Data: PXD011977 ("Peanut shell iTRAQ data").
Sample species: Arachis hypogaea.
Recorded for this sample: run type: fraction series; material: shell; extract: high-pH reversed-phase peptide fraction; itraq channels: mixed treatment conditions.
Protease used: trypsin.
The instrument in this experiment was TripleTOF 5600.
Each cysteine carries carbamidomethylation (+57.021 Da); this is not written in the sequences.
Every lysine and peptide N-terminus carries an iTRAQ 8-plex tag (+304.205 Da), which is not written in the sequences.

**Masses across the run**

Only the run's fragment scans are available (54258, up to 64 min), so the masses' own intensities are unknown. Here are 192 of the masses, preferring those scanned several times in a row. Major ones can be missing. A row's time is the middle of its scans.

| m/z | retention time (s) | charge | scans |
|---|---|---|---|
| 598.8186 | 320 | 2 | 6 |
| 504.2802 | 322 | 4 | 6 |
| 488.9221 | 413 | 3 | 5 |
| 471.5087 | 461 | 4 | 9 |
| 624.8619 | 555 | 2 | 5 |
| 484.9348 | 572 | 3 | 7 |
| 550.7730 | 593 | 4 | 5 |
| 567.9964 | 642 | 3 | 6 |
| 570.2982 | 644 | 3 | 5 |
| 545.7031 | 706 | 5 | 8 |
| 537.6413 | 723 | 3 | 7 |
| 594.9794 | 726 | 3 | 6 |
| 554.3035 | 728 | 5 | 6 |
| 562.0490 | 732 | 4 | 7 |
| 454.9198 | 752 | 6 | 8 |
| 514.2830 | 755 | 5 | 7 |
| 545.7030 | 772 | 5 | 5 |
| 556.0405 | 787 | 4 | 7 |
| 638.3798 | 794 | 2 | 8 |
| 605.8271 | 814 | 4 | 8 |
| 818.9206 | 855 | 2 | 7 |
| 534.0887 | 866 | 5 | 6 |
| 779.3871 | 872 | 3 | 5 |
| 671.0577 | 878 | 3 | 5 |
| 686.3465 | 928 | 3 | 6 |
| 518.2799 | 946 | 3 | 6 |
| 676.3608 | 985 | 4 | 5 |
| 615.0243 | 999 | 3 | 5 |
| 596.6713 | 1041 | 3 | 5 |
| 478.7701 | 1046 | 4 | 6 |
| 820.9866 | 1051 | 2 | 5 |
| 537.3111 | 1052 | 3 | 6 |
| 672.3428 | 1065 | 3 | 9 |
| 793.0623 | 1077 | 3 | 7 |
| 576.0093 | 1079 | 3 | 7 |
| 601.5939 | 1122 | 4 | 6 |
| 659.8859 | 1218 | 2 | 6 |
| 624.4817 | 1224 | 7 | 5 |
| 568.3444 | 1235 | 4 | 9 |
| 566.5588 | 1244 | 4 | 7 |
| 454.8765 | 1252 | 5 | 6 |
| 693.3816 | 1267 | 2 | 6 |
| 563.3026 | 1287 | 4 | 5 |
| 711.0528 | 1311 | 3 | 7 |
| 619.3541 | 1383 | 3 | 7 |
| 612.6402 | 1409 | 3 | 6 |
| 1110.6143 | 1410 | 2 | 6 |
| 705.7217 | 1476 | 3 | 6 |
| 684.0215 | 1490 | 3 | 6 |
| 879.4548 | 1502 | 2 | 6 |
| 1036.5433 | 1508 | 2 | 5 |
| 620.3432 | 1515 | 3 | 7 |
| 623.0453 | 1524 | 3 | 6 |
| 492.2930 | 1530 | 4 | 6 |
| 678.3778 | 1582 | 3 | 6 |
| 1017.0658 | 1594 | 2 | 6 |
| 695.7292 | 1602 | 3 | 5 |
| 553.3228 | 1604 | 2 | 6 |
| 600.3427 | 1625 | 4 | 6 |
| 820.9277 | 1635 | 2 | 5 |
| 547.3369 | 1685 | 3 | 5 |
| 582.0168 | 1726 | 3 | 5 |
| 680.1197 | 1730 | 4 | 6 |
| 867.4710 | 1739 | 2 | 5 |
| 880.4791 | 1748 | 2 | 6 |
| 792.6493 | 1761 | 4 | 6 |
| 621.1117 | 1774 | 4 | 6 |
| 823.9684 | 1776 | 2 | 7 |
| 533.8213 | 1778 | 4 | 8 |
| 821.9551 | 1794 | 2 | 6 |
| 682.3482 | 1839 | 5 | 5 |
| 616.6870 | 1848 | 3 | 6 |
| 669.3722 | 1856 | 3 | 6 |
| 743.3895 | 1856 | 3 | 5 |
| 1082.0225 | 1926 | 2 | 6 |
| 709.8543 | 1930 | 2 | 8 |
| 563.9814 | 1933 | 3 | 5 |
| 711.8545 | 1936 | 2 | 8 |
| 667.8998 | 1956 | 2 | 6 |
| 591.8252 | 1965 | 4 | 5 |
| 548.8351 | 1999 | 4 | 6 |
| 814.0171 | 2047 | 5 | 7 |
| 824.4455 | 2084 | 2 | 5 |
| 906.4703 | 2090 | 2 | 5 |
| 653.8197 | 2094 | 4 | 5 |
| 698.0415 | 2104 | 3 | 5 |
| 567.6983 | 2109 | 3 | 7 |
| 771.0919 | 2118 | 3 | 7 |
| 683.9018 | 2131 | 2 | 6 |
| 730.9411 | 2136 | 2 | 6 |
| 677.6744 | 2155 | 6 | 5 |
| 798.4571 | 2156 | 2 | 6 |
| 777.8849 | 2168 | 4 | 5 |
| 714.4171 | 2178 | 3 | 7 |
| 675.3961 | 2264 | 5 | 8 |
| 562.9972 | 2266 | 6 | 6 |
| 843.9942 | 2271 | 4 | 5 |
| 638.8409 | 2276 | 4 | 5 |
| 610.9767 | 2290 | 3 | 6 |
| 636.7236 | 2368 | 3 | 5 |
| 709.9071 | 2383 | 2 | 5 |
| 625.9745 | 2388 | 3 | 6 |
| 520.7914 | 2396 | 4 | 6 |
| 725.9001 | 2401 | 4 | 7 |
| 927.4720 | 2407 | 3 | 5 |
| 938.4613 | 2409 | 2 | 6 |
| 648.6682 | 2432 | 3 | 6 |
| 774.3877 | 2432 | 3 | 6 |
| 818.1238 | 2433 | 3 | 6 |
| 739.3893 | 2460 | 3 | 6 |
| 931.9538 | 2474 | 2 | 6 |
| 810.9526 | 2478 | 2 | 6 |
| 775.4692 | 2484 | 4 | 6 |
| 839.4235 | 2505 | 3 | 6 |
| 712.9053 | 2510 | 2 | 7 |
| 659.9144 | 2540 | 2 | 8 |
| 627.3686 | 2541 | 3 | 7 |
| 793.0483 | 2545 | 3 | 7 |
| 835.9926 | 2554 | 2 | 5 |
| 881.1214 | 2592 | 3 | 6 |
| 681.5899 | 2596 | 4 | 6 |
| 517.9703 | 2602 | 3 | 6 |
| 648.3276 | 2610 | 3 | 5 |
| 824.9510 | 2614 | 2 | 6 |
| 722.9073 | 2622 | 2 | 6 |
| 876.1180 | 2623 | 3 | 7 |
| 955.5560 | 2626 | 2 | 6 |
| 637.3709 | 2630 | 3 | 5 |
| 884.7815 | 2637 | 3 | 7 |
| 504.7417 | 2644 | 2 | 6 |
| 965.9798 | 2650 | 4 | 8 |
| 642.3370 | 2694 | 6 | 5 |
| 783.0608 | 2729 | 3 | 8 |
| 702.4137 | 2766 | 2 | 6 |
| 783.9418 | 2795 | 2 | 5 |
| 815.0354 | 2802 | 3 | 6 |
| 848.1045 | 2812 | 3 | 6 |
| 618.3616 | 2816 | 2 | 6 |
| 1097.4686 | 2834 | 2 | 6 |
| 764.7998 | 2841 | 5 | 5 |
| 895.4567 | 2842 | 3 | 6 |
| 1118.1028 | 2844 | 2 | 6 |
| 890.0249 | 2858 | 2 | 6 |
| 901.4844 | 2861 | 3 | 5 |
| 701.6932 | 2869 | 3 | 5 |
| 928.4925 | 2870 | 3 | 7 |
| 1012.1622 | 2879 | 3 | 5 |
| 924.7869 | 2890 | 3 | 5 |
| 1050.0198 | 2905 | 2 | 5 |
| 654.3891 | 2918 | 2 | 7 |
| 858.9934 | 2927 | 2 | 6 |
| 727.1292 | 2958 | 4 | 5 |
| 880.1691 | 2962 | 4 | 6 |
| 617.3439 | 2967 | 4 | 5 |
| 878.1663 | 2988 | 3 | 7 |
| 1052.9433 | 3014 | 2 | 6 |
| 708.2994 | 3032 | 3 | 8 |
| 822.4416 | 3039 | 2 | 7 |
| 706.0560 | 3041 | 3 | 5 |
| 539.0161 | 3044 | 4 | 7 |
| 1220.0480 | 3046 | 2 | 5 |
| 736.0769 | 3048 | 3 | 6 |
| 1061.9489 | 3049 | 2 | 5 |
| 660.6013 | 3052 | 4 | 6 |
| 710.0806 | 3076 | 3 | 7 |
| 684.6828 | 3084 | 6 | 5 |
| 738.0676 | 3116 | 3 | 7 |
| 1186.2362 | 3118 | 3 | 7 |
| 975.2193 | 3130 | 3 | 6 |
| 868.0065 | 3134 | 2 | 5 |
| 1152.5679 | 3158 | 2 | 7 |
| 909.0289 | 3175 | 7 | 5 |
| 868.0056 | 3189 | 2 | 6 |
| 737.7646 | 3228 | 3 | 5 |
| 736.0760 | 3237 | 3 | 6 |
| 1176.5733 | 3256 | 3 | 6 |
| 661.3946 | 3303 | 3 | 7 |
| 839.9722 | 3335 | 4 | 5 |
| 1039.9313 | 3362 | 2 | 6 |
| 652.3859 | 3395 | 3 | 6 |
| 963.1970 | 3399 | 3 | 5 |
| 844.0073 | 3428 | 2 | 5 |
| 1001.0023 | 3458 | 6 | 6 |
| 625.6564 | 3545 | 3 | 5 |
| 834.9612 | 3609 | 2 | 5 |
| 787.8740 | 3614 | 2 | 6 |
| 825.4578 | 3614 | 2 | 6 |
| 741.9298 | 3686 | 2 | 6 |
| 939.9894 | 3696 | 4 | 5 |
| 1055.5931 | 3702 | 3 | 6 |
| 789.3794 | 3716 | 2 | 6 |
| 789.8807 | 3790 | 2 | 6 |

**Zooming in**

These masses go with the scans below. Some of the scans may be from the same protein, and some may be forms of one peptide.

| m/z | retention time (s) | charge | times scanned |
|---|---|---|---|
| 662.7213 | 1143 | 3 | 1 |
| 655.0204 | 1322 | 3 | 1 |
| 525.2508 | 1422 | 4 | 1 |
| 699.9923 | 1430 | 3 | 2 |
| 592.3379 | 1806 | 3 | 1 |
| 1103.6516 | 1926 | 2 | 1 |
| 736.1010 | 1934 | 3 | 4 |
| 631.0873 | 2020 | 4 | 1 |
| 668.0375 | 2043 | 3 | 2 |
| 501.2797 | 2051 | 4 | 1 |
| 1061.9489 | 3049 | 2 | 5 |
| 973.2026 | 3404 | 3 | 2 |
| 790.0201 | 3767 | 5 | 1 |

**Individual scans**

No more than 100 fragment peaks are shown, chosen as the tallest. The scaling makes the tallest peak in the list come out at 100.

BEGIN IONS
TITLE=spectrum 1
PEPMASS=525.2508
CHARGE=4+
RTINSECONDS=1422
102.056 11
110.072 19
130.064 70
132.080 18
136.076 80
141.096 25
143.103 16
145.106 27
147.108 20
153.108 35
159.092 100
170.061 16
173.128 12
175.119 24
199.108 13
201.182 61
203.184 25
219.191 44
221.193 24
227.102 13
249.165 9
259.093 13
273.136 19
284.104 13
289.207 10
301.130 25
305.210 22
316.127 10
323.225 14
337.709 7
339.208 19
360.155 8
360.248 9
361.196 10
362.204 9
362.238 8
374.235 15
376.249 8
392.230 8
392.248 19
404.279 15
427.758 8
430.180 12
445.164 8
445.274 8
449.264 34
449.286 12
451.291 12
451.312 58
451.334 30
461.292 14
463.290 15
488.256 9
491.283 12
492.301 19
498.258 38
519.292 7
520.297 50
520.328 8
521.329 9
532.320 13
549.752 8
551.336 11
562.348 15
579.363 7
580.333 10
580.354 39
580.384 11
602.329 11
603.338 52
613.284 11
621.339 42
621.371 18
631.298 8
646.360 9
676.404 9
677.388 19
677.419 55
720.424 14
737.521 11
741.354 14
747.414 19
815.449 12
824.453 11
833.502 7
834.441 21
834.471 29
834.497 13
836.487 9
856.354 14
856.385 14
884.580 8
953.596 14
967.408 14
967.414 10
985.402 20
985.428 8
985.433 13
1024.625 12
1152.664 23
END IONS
Fragment matches:
- y1+ +R, 175.119
- y2+ +W, 361.196
- y3+ +H, 498.258
- y4+ +D, 613.284
- y5+ +Q, 741.354
- y6+ +D, 856.385
- y7+ +E, 985.402
- y8++ +L, 549.752
- b1+ +W, 491.283
- y7-H2O+, 967.408
- a1+, 463.290
- immonium E, 102.056
- immonium H, 110.072
- immonium Y, 136.076
- immonium W, 159.092
- tag ion, 305.210
Top hit: WSDGSYLEDQDHWR
Certainty: fairly high, 90%
From: beta-galactosidase (Ahy_B08g090863, A0A444Y0S2)

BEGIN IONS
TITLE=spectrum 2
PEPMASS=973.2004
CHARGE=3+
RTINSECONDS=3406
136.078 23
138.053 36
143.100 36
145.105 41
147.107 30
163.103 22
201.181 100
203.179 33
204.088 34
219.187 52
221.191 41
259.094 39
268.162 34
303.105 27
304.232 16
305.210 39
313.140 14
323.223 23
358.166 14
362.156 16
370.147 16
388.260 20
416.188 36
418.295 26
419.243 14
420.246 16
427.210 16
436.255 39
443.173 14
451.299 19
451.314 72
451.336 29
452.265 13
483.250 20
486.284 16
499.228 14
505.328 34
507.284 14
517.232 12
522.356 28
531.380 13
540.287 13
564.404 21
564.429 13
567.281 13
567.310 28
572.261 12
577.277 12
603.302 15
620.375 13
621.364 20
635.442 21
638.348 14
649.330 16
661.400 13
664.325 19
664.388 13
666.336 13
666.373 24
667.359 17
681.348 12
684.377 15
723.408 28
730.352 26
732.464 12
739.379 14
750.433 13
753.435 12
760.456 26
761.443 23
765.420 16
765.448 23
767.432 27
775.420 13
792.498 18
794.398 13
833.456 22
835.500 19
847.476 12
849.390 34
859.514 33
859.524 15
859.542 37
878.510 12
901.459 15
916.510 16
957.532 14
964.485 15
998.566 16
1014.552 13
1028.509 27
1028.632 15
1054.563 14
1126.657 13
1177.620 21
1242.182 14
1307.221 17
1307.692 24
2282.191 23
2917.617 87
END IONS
Fragment matches:
- y1+ +K, 451.314
- y2+ +L, 564.404
- y3+ +A, 635.442
- b1+ +M, 436.255
- b3+ +MV, 666.373
- b4+ +V, 765.420
- b5+ +L, 878.510
- b19++, 1177.620
- y12-H2O++, 833.456
- precursor+, 2917.617
- immonium Y, 136.078
Top hit: MMVVLGELGGRDEYSLVEALK
Certainty: fairly high, 90%
From: ATP citrate synthase (Ahy_B01g055527, A0A445AWL1)

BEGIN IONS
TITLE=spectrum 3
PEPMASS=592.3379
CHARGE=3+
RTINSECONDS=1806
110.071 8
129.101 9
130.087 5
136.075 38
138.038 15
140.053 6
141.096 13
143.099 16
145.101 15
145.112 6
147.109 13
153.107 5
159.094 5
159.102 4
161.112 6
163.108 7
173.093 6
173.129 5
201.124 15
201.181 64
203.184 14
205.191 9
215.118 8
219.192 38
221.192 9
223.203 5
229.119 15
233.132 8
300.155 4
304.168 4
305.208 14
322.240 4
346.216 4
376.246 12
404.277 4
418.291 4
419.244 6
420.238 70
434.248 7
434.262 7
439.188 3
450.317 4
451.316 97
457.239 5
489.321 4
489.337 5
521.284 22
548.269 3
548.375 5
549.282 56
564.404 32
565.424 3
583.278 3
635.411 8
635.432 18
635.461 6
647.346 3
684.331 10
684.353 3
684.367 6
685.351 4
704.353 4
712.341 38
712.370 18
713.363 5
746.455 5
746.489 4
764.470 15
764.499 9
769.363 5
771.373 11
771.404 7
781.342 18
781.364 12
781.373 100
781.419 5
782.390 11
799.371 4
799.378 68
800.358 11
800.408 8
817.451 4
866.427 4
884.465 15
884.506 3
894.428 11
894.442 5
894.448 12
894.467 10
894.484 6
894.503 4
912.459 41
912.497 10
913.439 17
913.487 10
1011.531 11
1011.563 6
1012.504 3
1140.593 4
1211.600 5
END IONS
Compared with scan 2, this peptide measures about 1142.59 Da lighter. Recurring here: that scan's y1+, y2+ and y3+.
Fragment matches:
- y1+ +K, 451.316
- y2+ +L, 564.404
- y3+ +A, 635.432
- y4+ +E, 764.470
- b1+ +D, 420.238
- b2+ +E, 549.282
- b3+ +Y, 712.341
- b4+ +S, 799.378
- b5+ +L, 912.459
- b6+ +V, 1011.531
- b7+ +E, 1140.593
- b8+ +A, 1211.600
- b4-H2O+, 781.364
- b5-H2O+, 894.448
- a2+, 521.284
- a3+, 684.353
- a5+, 884.465
- internal-SL-CO, 173.129
- internal-SL, 201.124
- internal-VE, 229.119
- internal-VEA, 300.155
- immonium Y, 136.075
Top hit: DEYSLVEALK
Certainty: high, 99%
From: ATP citrate synthase (Ahy_B01g055527, A0A445AWL1)

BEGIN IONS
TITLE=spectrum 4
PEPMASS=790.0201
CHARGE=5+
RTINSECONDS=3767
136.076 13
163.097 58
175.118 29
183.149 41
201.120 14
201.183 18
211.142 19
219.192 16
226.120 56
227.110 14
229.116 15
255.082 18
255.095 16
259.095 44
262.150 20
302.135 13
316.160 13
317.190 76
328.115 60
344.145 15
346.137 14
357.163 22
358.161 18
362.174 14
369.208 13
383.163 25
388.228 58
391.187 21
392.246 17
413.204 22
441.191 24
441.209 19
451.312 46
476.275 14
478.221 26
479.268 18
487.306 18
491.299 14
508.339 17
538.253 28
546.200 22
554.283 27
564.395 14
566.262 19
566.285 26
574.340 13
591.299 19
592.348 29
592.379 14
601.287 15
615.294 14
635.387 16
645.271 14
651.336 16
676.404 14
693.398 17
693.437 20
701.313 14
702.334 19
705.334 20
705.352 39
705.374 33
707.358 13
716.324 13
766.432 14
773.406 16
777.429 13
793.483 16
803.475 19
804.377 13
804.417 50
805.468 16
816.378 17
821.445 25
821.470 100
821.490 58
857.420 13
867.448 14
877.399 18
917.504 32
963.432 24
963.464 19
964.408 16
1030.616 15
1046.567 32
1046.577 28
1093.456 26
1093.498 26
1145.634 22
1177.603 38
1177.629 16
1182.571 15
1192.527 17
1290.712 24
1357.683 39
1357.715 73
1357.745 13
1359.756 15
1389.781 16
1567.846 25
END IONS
Fragment matches:
- y1+ +R, 175.118
- y2+ +S, 262.150
- y3+ +E, 391.187
- y4+ +S, 478.221
- y5+ +L, 591.299
- y6+ +N, 705.352
- y7+ +V, 804.417
- y8+ +L, 917.504
- y10+ +DL, 1145.634
- y12+ +PD, 1357.683
- y14+ +PL, 1567.846
- b1+ +S, 392.246
- b2+ +S, 479.268
- b4+ +LT, 693.398
- b5+ +Q, 821.470
- b7+ +PQ, 1046.577
- b8+ +M, 1177.629
- b9+ +L, 1290.712
- b10+ +V, 1389.781
- y21-NH3++, 1177.603
- b3-H2O+, 574.340
- internal-VSD, 302.135
- internal-PDD, 328.115
- internal-DLD, 344.145
- internal-PLPDD, 538.253
- internal-PDDLL, 554.283
- internal-PLPDDL, 651.336
Top hit: SSLTQPQMLVVSDLDDVFVPLPDDLLVNLSESR
Certainty: high, 99%
From: Protein transport protein Sec24-like (Ahy_B06g080897, A0A444YJC7)

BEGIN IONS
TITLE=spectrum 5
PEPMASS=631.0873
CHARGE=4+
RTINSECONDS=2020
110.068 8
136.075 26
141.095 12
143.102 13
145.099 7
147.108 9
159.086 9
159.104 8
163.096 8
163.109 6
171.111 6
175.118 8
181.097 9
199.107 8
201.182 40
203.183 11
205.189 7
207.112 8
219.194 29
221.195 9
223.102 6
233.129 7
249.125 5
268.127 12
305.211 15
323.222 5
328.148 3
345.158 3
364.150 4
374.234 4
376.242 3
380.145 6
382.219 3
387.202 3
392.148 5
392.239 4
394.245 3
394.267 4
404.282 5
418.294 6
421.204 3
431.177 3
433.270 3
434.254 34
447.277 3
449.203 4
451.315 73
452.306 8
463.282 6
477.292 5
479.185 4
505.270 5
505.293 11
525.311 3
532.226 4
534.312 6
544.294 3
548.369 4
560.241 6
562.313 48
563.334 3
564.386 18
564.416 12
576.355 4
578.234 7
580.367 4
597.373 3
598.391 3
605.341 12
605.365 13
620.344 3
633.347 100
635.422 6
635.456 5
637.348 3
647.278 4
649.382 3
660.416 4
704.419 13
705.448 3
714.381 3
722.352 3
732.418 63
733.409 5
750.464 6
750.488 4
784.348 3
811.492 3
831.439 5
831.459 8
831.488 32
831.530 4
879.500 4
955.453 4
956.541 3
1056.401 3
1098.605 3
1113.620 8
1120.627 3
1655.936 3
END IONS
Fragment matches:
- y1+ +K, 451.315
- y4+ +DAI, 750.464
- y5+ +E, 879.500
- y7+ +SF, 1113.620
- b1+ +E, 434.254
- b2+ +A, 505.293
- b3+ +G, 562.313
- b4+ +A, 633.347
- b5+ +V, 732.418
- b6+ +V, 831.488
- y6-NH3++, 505.270
- b3-H2O+, 544.294
- b9-H2O+, 1098.605
- a2+, 477.292
- a3+, 534.312
- a5+, 704.419
- internal-AV, 171.111
- internal-PT-H2O, 181.097
- internal-PT, 199.107
- internal-ESF, 364.150
- internal-SYE, 380.145
- internal-PTSY, 449.203
- immonium Y, 136.075
- tag ion, 305.211
Top hit: EAGAVVPTSYESFEDAIK
Certainty: high, 99%
From: ATP citrate synthase (Ahy_B01g055527, A0A445AWL1)

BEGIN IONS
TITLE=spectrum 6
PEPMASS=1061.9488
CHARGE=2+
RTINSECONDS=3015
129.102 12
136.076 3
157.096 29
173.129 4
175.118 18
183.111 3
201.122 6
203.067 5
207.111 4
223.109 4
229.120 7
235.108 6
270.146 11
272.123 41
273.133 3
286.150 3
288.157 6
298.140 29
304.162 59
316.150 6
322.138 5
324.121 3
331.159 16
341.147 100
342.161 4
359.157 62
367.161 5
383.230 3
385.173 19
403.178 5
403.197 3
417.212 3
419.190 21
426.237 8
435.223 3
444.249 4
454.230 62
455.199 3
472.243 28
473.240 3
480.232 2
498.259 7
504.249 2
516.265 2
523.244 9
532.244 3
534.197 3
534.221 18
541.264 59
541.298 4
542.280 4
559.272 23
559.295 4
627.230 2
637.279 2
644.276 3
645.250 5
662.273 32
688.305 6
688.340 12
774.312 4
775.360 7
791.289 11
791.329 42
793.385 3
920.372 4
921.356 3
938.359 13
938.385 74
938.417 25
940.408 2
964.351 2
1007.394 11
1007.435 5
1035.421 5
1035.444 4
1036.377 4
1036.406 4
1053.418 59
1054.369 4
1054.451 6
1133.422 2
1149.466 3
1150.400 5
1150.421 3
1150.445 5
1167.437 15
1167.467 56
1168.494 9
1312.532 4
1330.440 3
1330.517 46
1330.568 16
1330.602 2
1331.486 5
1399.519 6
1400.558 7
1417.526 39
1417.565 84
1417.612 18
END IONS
Fragment matches: nothing assigned
Top hit: unassigned

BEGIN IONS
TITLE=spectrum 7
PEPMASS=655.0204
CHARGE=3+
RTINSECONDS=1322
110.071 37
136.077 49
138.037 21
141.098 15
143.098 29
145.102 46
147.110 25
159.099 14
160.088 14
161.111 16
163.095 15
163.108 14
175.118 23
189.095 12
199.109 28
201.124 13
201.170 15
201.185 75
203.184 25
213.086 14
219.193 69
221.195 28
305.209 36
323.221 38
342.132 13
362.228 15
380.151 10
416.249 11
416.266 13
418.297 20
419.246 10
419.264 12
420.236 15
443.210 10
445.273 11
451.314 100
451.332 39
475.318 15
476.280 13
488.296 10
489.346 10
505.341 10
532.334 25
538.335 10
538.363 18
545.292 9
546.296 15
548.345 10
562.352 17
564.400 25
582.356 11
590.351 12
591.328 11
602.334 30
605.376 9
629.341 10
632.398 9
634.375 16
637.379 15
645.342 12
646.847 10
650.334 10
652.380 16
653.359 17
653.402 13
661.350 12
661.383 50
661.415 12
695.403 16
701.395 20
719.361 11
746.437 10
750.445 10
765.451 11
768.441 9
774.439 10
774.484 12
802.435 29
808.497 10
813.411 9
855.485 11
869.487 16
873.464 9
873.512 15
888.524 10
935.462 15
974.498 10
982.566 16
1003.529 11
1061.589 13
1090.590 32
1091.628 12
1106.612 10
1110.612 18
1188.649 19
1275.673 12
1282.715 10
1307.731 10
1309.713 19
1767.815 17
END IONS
Fragment matches:
- y1+ +R, 175.118
- y3+ +LQ, 416.266
- y5+ +AD, 602.334
- y6+ +V, 701.395
- y7+ +T, 802.435
- y8+ +A, 873.464
- b1+ +G, 362.228
- b2+ +G, 419.246
- b3+ +I, 532.334
- b4+ +E, 661.383
- b6+ +LN, 888.524
- b7+ +D, 1003.529
- y8-H2O+, 855.485
- tag ion, 305.209
Top hit: GGIELNDSATVADLQR
Certainty: fairly high, 90%
From: 3-oxo-5-alpha-steroid 4-dehydrogenase C-terminal domain-containing protein (Ahy_B07g088364, A0A444YEB7)

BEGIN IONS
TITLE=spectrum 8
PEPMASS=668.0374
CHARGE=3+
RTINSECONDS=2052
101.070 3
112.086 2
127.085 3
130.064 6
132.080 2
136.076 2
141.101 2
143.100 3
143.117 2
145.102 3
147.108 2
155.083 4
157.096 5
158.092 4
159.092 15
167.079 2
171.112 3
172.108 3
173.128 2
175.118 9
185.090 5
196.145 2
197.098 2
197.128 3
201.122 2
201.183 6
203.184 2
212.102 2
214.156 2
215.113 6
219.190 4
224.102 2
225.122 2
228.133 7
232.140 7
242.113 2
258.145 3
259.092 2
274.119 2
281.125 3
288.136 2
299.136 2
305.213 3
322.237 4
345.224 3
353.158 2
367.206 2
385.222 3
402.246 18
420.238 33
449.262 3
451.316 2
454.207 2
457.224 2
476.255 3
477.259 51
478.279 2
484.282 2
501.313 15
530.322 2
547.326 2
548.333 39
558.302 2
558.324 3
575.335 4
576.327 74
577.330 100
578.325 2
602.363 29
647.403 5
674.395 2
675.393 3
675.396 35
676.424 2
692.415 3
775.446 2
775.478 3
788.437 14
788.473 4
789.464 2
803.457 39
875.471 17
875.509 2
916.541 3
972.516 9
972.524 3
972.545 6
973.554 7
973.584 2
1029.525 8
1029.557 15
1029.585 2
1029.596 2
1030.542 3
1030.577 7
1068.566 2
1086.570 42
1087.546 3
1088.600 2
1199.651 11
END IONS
Fragment matches:
- y1+ +R, 175.118
- y2+ +G, 232.140
- y3+ +L, 345.224
- y4+ +G, 402.246
- y5+ +V, 501.313
- y6+ +T, 602.363
- y7+ +W, 788.437
- y8+ +S, 875.471
- y9+ +P, 972.524
- y10+ +G, 1029.557
- y11+ +G, 1086.570
- y12+ +L, 1199.651
- b1+ +D, 420.238
- b2+ +G, 477.259
- b3+ +V, 576.327
- b4+ +V, 675.396
- b5+ +Q, 803.457
- b6+ +L, 916.541
- b7+ +G, 973.554
- b8+ +G, 1030.577
- y1-NH3+, 158.092
- y2-NH3+, 215.113
- y4-NH3+, 385.222
- y5-NH3+, 484.282
- y11-H2O+, 1068.566
- b3-H2O+, 558.324
- a2+, 449.262
- a3+, 548.333
- a4+, 647.403
- internal-GP-CO, 127.085
- internal-LG-CO, 143.117
- internal-GP, 155.083
- internal-GV, 157.096
- internal-LG, 171.112
- internal-TV-CO, 173.128
- internal-PS, 185.090
- internal-TV, 201.122
- internal-GGP, 212.102
- internal-GPS-H2O, 224.102
- internal-VQ, 228.133
- internal-GPS, 242.113
- internal-TVG, 258.145
- internal-SW, 274.119
- internal-WT, 288.136
- internal-GGPS, 299.136
- immonium Q, 101.070
- immonium R-NH3, 112.086
- immonium W, 159.092
- tag ion, 305.213
Top hit: DGVVQLGGPSWTVGLGR
Certainty: high, 99%
From: Peroxidase (Ahy_A08g039956, A0A445BYE3)

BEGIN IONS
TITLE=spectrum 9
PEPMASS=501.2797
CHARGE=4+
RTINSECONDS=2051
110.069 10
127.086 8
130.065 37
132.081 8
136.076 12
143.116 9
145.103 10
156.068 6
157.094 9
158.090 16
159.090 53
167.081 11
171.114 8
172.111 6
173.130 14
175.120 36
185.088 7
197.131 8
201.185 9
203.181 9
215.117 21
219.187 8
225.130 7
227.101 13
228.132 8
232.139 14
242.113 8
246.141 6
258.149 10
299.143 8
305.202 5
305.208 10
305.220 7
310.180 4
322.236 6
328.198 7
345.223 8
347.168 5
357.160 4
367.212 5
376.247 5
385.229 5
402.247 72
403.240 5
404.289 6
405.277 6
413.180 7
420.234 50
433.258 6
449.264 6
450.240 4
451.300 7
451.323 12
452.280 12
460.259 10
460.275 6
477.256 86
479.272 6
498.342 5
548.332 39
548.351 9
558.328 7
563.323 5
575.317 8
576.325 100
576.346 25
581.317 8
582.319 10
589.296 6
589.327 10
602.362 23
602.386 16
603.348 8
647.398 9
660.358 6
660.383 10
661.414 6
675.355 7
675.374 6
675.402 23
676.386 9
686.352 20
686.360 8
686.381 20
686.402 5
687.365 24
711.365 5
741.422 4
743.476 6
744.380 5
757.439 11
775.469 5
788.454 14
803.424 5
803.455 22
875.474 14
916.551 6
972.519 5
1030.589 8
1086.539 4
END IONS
Same neutral mass as scan 8, at another charge and at about the same time. The peaks in common include scan 8's y1+, y2+, y3+, y4+, y6+, y7+, y8+ and y9+.
Fragment matches:
- y1+ +R, 175.120
- y2+ +G, 232.139
- y3+ +L, 345.223
- y4+ +G, 402.247
- y6+ +TV, 602.362
- y7+ +W, 788.454
- y8+ +S, 875.474
- y9+ +P, 972.519
- b1+ +D, 420.234
- b2+ +G, 477.256
- b3+ +V, 576.325
- b4+ +V, 675.402
- b5+ +Q, 803.455
- b6+ +L, 916.551
- b8+ +GG, 1030.589
- y1-NH3+, 158.090
- y2-NH3+, 215.117
- y3-NH3+, 328.198
- b3-H2O+, 558.328
- a2+, 449.264
- a3+, 548.332
- internal-LG, 171.114
- internal-GPS, 242.113
- immonium W, 159.090
Top hit: DGVVQLGGPSWTVGLGR
Certainty: high, 99%
From: Peroxidase (Ahy_A08g039956, A0A445BYE3)

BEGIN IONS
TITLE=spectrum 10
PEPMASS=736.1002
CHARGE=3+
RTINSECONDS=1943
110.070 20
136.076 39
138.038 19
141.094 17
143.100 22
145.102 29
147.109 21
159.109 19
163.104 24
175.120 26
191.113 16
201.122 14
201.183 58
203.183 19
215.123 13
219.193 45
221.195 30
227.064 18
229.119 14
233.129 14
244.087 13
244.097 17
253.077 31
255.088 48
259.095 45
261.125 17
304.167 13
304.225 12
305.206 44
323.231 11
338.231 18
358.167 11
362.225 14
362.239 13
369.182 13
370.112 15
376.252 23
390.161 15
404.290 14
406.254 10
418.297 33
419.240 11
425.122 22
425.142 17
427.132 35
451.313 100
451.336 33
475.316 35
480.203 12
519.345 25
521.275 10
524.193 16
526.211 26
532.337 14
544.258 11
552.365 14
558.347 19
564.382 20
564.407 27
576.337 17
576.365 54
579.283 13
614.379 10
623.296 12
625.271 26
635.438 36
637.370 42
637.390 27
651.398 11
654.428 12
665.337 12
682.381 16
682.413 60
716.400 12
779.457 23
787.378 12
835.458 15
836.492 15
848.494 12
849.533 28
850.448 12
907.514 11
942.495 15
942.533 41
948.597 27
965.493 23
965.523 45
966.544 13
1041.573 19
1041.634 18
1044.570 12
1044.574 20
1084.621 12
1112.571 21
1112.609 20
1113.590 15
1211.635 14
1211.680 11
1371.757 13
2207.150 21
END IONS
Fragment matches:
- y1+ +K, 451.313
- y2+ +L, 564.407
- y3+ +A, 635.438
- b1+ +T, 406.254
- b2+ +L, 519.345
- b3+ +Y, 682.413
- b4+ +P, 779.457
- b5+ +Y, 942.533
- b6+ +V, 1041.573
- immonium Y, 136.076
Top hit: TLYPYVTGSSVVALK
Certainty: high, 99%
From: Proteasome subunit beta (Ahy_A06g027479, A0A445CNU0)

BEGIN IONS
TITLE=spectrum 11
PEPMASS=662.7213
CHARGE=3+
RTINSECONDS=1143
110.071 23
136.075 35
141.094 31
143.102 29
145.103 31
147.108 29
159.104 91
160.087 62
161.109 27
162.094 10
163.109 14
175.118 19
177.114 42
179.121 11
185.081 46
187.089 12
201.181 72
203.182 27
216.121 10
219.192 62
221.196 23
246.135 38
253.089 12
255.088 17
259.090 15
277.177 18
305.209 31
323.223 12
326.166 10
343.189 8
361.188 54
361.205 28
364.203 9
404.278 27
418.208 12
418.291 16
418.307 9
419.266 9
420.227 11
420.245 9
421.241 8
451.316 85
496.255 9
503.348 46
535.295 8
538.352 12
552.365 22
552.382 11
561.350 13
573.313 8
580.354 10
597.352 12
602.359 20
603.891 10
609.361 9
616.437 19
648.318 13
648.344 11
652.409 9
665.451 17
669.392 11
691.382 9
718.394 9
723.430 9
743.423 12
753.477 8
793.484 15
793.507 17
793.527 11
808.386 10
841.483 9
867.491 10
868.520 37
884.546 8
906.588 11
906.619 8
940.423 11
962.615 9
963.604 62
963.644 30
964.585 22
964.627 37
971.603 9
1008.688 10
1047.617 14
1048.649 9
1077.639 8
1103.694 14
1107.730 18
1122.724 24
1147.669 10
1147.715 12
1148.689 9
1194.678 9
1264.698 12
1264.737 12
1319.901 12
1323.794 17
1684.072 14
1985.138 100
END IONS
Fragment matches:
- y1+ +K, 451.316
- y2+ +E, 580.354
- y5+ +AAA, 793.484
- b1+ +V, 404.278
- b2+ +V, 503.348
- b3+ +I, 616.437
- b5+ +HD, 868.520
- b8++ +PLD, 597.352
- b9+ +A, 1264.737
- immonium H, 110.071
Top hit: VVIHDPLDAAAEK
Certainty: medium, 75%
Runners-up: something unlisted, very low, 25%
From: NADPH--cytochrome P450 reductase (Ahy_B01g055079, A0A445AV25), if the peptide is right

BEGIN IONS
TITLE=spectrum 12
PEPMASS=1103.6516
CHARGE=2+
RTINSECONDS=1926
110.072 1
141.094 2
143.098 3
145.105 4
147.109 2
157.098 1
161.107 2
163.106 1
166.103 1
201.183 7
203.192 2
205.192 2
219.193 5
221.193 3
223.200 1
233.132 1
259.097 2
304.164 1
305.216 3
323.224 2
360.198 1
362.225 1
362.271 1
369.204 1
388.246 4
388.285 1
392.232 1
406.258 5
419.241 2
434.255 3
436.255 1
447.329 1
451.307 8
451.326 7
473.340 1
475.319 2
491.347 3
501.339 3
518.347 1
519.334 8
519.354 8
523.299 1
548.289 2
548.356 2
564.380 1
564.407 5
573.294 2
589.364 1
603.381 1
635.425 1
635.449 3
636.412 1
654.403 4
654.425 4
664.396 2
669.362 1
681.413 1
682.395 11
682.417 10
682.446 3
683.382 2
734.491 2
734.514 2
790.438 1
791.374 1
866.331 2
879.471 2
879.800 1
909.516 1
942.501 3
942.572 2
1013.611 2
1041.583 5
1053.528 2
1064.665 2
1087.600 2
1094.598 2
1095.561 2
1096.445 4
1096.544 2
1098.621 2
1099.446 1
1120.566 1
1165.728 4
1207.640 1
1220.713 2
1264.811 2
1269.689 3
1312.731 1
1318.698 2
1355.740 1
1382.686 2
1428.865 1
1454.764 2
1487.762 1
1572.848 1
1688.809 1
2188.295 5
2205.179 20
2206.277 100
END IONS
The same neutral mass as scan 10, in a different charge state and at about the same time. The peaks in common include scan 10's b1+, b2+, b3+, b6+, y2+ and y3+.
Fragment matches:
- y1+ +K, 451.326
- y2+ +L, 564.407
- y3+ +A, 635.449
- y4+ +V, 734.514
- y8+, 1064.665
- y9+ +T, 1165.728
- y10+ +V, 1264.811
- b1+ +T, 406.258
- b2+ +L, 519.354
- b3+ +Y, 682.417
- b6+ +PYV, 1041.583
- b2-H2O+, 501.339
- b3-H2O+, 664.396
- b10-H2O+, 1355.740
- b11-H2O+, 1454.764
- a2+, 491.347
- a3+, 654.403
- a6+, 1013.611
- tag ion, 305.216
Top hit: TLYPYVTGSSVVALK
Certainty: high, 99%
From: Proteasome subunit beta (Ahy_A06g027479, A0A445CNU0)

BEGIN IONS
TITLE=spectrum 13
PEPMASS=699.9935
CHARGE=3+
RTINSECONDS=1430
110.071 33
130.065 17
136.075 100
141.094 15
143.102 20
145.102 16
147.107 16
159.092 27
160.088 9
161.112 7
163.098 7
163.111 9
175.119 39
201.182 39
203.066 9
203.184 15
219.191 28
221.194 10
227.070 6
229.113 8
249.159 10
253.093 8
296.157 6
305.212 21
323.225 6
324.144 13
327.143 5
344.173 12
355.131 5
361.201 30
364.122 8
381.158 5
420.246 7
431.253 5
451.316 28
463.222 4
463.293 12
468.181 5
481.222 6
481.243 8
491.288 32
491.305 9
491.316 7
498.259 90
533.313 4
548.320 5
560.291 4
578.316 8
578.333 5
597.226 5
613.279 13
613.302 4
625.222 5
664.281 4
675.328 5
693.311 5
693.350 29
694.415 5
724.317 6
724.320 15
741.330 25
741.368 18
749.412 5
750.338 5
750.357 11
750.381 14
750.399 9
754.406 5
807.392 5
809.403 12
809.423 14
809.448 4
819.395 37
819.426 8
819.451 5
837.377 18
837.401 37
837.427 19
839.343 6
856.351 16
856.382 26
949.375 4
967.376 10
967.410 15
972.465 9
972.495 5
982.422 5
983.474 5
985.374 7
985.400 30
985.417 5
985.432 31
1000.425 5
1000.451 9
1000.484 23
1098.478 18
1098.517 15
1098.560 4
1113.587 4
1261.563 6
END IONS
Same neutral mass as scan 1, in a different charge state and at about the same time. Shared peaks include that scan's b1+, y1+, y2+, y3+, y4+, y6+ and y7+.
Fragment matches:
- y1+ +R, 175.119
- y2+ +W, 361.201
- y3+ +H, 498.259
- y4+ +D, 613.279
- y5+ +Q, 741.330
- y6+ +D, 856.382
- y7+ +E, 985.417
- y8+ +L, 1098.478
- y9+ +Y, 1261.563
- b1+ +W, 491.288
- b2+ +S, 578.316
- b3+ +D, 693.350
- b4+ +G, 750.381
- b5+ +S, 837.401
- b6+ +Y, 1000.484
- y2-NH3+, 344.173
- y3-NH3+, 481.222
- y5-NH3+, 724.317
- y6-NH3+, 839.343
- y7-H2O+, 967.410
- b3-H2O+, 675.328
- b5-H2O+, 819.395
- a1+, 463.293
- internal-SD, 203.066
- internal-DH, 253.093
- internal-HW, 324.144
- immonium H, 110.071
- immonium Y, 136.075
- immonium W, 159.092
- tag ion, 305.212
Top hit: WSDGSYLEDQDHWR
Certainty: high, 99%
From: beta-galactosidase (Ahy_B08g090863, A0A444Y0S2)

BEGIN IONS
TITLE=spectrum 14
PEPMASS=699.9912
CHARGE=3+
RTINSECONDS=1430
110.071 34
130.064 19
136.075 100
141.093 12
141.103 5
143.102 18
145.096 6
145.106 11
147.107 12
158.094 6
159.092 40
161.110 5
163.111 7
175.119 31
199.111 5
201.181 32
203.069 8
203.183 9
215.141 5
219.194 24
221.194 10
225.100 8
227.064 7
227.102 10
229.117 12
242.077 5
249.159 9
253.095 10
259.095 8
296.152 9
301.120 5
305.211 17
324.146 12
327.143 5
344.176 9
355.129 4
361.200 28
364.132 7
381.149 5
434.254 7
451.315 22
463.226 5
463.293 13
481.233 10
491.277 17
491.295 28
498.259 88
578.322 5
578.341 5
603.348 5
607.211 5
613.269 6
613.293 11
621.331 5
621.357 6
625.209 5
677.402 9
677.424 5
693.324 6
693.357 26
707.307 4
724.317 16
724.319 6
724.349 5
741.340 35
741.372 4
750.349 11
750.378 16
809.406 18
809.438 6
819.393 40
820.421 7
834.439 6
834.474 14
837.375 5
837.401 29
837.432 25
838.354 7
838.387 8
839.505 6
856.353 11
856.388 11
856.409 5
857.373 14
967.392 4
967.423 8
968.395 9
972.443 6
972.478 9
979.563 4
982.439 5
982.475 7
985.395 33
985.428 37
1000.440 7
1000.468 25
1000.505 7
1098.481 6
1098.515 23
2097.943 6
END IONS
The same precursor as scan 13 and at about the same time. Shared peaks include scan 13's b6+, y1+, y2+, y3+, y4+, y5+, y7+ and y8+.
Fragment matches:
- y1+ +R, 175.119
- y2+ +W, 361.200
- y3+ +H, 498.259
- y4+ +D, 613.293
- y5+ +Q, 741.340
- y6+ +D, 856.353
- y7+ +E, 985.428
- y8+ +L, 1098.481
- b1+ +W, 491.295
- b2+ +S, 578.322
- b3+ +D, 693.357
- b4+ +G, 750.378
- b5+ +S, 837.401
- b6+ +Y, 1000.468
- y1-NH3+, 158.094
- y2-NH3+, 344.176
- y3-NH3+, 481.233
- y5-NH3+, 724.317
- y6-H2O+, 838.354
- y7-H2O+, 967.392
- y7-NH3+, 968.395
- b5-H2O+, 819.393
- b6-H2O+, 982.439
- a1+, 463.293
- a6+, 972.478
- internal-SD, 203.069
- internal-DH-CO, 225.100
- internal-DH, 253.095
- internal-HW-CO, 296.152
- internal-HW, 324.146
- internal-QDH, 381.149
- immonium H, 110.071
- immonium Y, 136.075
- immonium W, 159.092
- tag ion, 305.211
Top hit: WSDGSYLEDQDHWR
Certainty: high, 99%
From: beta-galactosidase (Ahy_B08g090863, A0A444Y0S2)

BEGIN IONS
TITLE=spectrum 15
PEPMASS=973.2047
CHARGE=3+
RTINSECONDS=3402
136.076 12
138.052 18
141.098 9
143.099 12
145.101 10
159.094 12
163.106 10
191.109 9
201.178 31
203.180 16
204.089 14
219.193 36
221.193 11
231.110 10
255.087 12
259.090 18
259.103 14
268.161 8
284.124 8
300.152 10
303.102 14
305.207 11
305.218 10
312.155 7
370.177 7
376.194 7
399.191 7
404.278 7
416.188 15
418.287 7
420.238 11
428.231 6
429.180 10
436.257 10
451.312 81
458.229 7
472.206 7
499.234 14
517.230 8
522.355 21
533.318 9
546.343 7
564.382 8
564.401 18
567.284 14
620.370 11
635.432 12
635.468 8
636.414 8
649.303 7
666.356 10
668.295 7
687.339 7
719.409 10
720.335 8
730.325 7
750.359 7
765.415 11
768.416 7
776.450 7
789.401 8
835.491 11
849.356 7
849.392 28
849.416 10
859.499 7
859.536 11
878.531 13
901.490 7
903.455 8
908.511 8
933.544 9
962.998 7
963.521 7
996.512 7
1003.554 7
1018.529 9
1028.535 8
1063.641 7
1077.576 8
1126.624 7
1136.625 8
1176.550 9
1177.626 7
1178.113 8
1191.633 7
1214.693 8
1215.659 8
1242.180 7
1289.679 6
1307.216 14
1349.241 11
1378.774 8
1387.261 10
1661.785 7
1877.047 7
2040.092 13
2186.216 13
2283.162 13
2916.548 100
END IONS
The same precursor as scan 2 and at about the same time. Recurring here: scan 2's b1+, b5+, b19++, y1+, y2+ and y3+.
Fragment matches:
- y1+ +K, 451.312
- y2+ +L, 564.401
- y3+ +A, 635.432
- y16+, 2040.092
- y18++ +VL, 1126.624
- b1+ +M, 436.257
- b2+ +M, 567.284
- b3+ +V, 666.356
- b5+ +VL, 878.531
- b17++, 1077.576
- b18+ +E, 2283.162
- b19++ +A, 1177.626
- immonium Y, 136.076
Top hit: MMVVLGELGGRDEYSLVEALK
Certainty: fairly high, 90%
From: ATP citrate synthase (Ahy_B01g055527, A0A445AWL1)

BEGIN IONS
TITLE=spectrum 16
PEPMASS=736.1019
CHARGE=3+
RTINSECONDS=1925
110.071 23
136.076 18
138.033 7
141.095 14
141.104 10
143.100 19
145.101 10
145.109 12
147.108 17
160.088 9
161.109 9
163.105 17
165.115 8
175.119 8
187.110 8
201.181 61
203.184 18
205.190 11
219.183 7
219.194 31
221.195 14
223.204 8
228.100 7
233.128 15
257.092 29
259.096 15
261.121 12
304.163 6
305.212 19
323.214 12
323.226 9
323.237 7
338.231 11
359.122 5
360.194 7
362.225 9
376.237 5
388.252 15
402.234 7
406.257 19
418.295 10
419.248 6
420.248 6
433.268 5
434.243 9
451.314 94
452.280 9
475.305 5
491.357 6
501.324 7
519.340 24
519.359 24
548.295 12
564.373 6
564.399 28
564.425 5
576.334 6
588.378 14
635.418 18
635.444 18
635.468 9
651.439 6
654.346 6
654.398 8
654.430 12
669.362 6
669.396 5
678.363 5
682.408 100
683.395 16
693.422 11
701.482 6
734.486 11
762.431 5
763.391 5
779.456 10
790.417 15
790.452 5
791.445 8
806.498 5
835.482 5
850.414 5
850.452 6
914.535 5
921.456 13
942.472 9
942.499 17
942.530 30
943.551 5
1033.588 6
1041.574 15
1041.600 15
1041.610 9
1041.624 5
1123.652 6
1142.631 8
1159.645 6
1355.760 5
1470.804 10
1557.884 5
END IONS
Same neutral mass as scan 12, at another charge and at about the same time. Recurring here: that scan's b1+, b3+, b6+, y1+, y2+ and y3+.
Fragment matches:
- y1+ +K, 451.314
- y2+ +L, 564.399
- y3+ +A, 635.444
- b1+ +T, 406.257
- b2+ +L, 519.340
- b3+ +Y, 682.408
- b4+ +P, 779.456
- b5+ +Y, 942.530
- b6+ +V, 1041.600
- b7+ +T, 1142.631
- y13-H2O++, 835.482
- b2-H2O+, 501.324
- a3+, 654.398
- immonium Y, 136.076
- tag ion, 305.212
Top hit: TLYPYVTGSSVVALK
Certainty: high, 99%
From: Proteasome subunit beta (Ahy_A06g027479, A0A445CNU0)

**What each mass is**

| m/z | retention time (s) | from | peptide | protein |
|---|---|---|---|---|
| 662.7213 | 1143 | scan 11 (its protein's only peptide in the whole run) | VVIHDPLDAAAEK (uncertain) | NADPH--cytochrome P450 reductase (A0A445AV25), if the peptide is right (rests on one peptide) |
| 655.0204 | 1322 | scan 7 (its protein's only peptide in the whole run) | GGIELNDSATVADLQR | 3-oxo-5-alpha-steroid 4-dehydrogenase C-terminal domain-containing protein (A0A444YEB7) (rests on one peptide) |
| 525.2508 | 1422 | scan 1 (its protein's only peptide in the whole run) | WSDGSYLEDQDHWR | beta-galactosidase (A0A444Y0S2) (rests on one peptide) |
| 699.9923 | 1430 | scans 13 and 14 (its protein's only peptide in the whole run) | WSDGSYLEDQDHWR | beta-galactosidase (A0A444Y0S2) (rests on one peptide) |
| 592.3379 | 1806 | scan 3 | DEYSLVEALK | ATP citrate synthase (A0A445AWL1) |
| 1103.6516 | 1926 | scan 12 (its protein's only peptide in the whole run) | TLYPYVTGSSVVALK | Proteasome subunit beta (A0A445CNU0) (rests on one peptide) |
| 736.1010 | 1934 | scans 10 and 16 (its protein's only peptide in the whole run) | TLYPYVTGSSVVALK | Proteasome subunit beta (A0A445CNU0) (rests on one peptide) |
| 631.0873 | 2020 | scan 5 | EAGAVVPTSYESFEDAIK | ATP citrate synthase (A0A445AWL1) |
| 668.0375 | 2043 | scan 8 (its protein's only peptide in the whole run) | DGVVQLGGPSWTVGLGR | Peroxidase (A0A445BYE3) (rests on one peptide) |
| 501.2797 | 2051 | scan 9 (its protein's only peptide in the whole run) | DGVVQLGGPSWTVGLGR | Peroxidase (A0A445BYE3) (rests on one peptide) |
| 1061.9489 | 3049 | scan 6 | unknown | - |
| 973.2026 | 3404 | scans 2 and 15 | MMVVLGELGGRDEYSLVEALK | ATP citrate synthase (A0A445AWL1) |
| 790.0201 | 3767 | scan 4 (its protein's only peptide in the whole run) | SSLTQPQMLVVSDLDDVFVPLPDDLLVNLSESR | Protein transport protein Sec24-like (A0A444YJC7) (rests on one peptide) |

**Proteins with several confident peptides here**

- Scans 2, 3, 5 and 15: 3 peptides of ATP citrate synthase (Ahy_B01g055527, A0A445AWL1). These scans cover residues 252-272 and 321-338 of its 635 residues.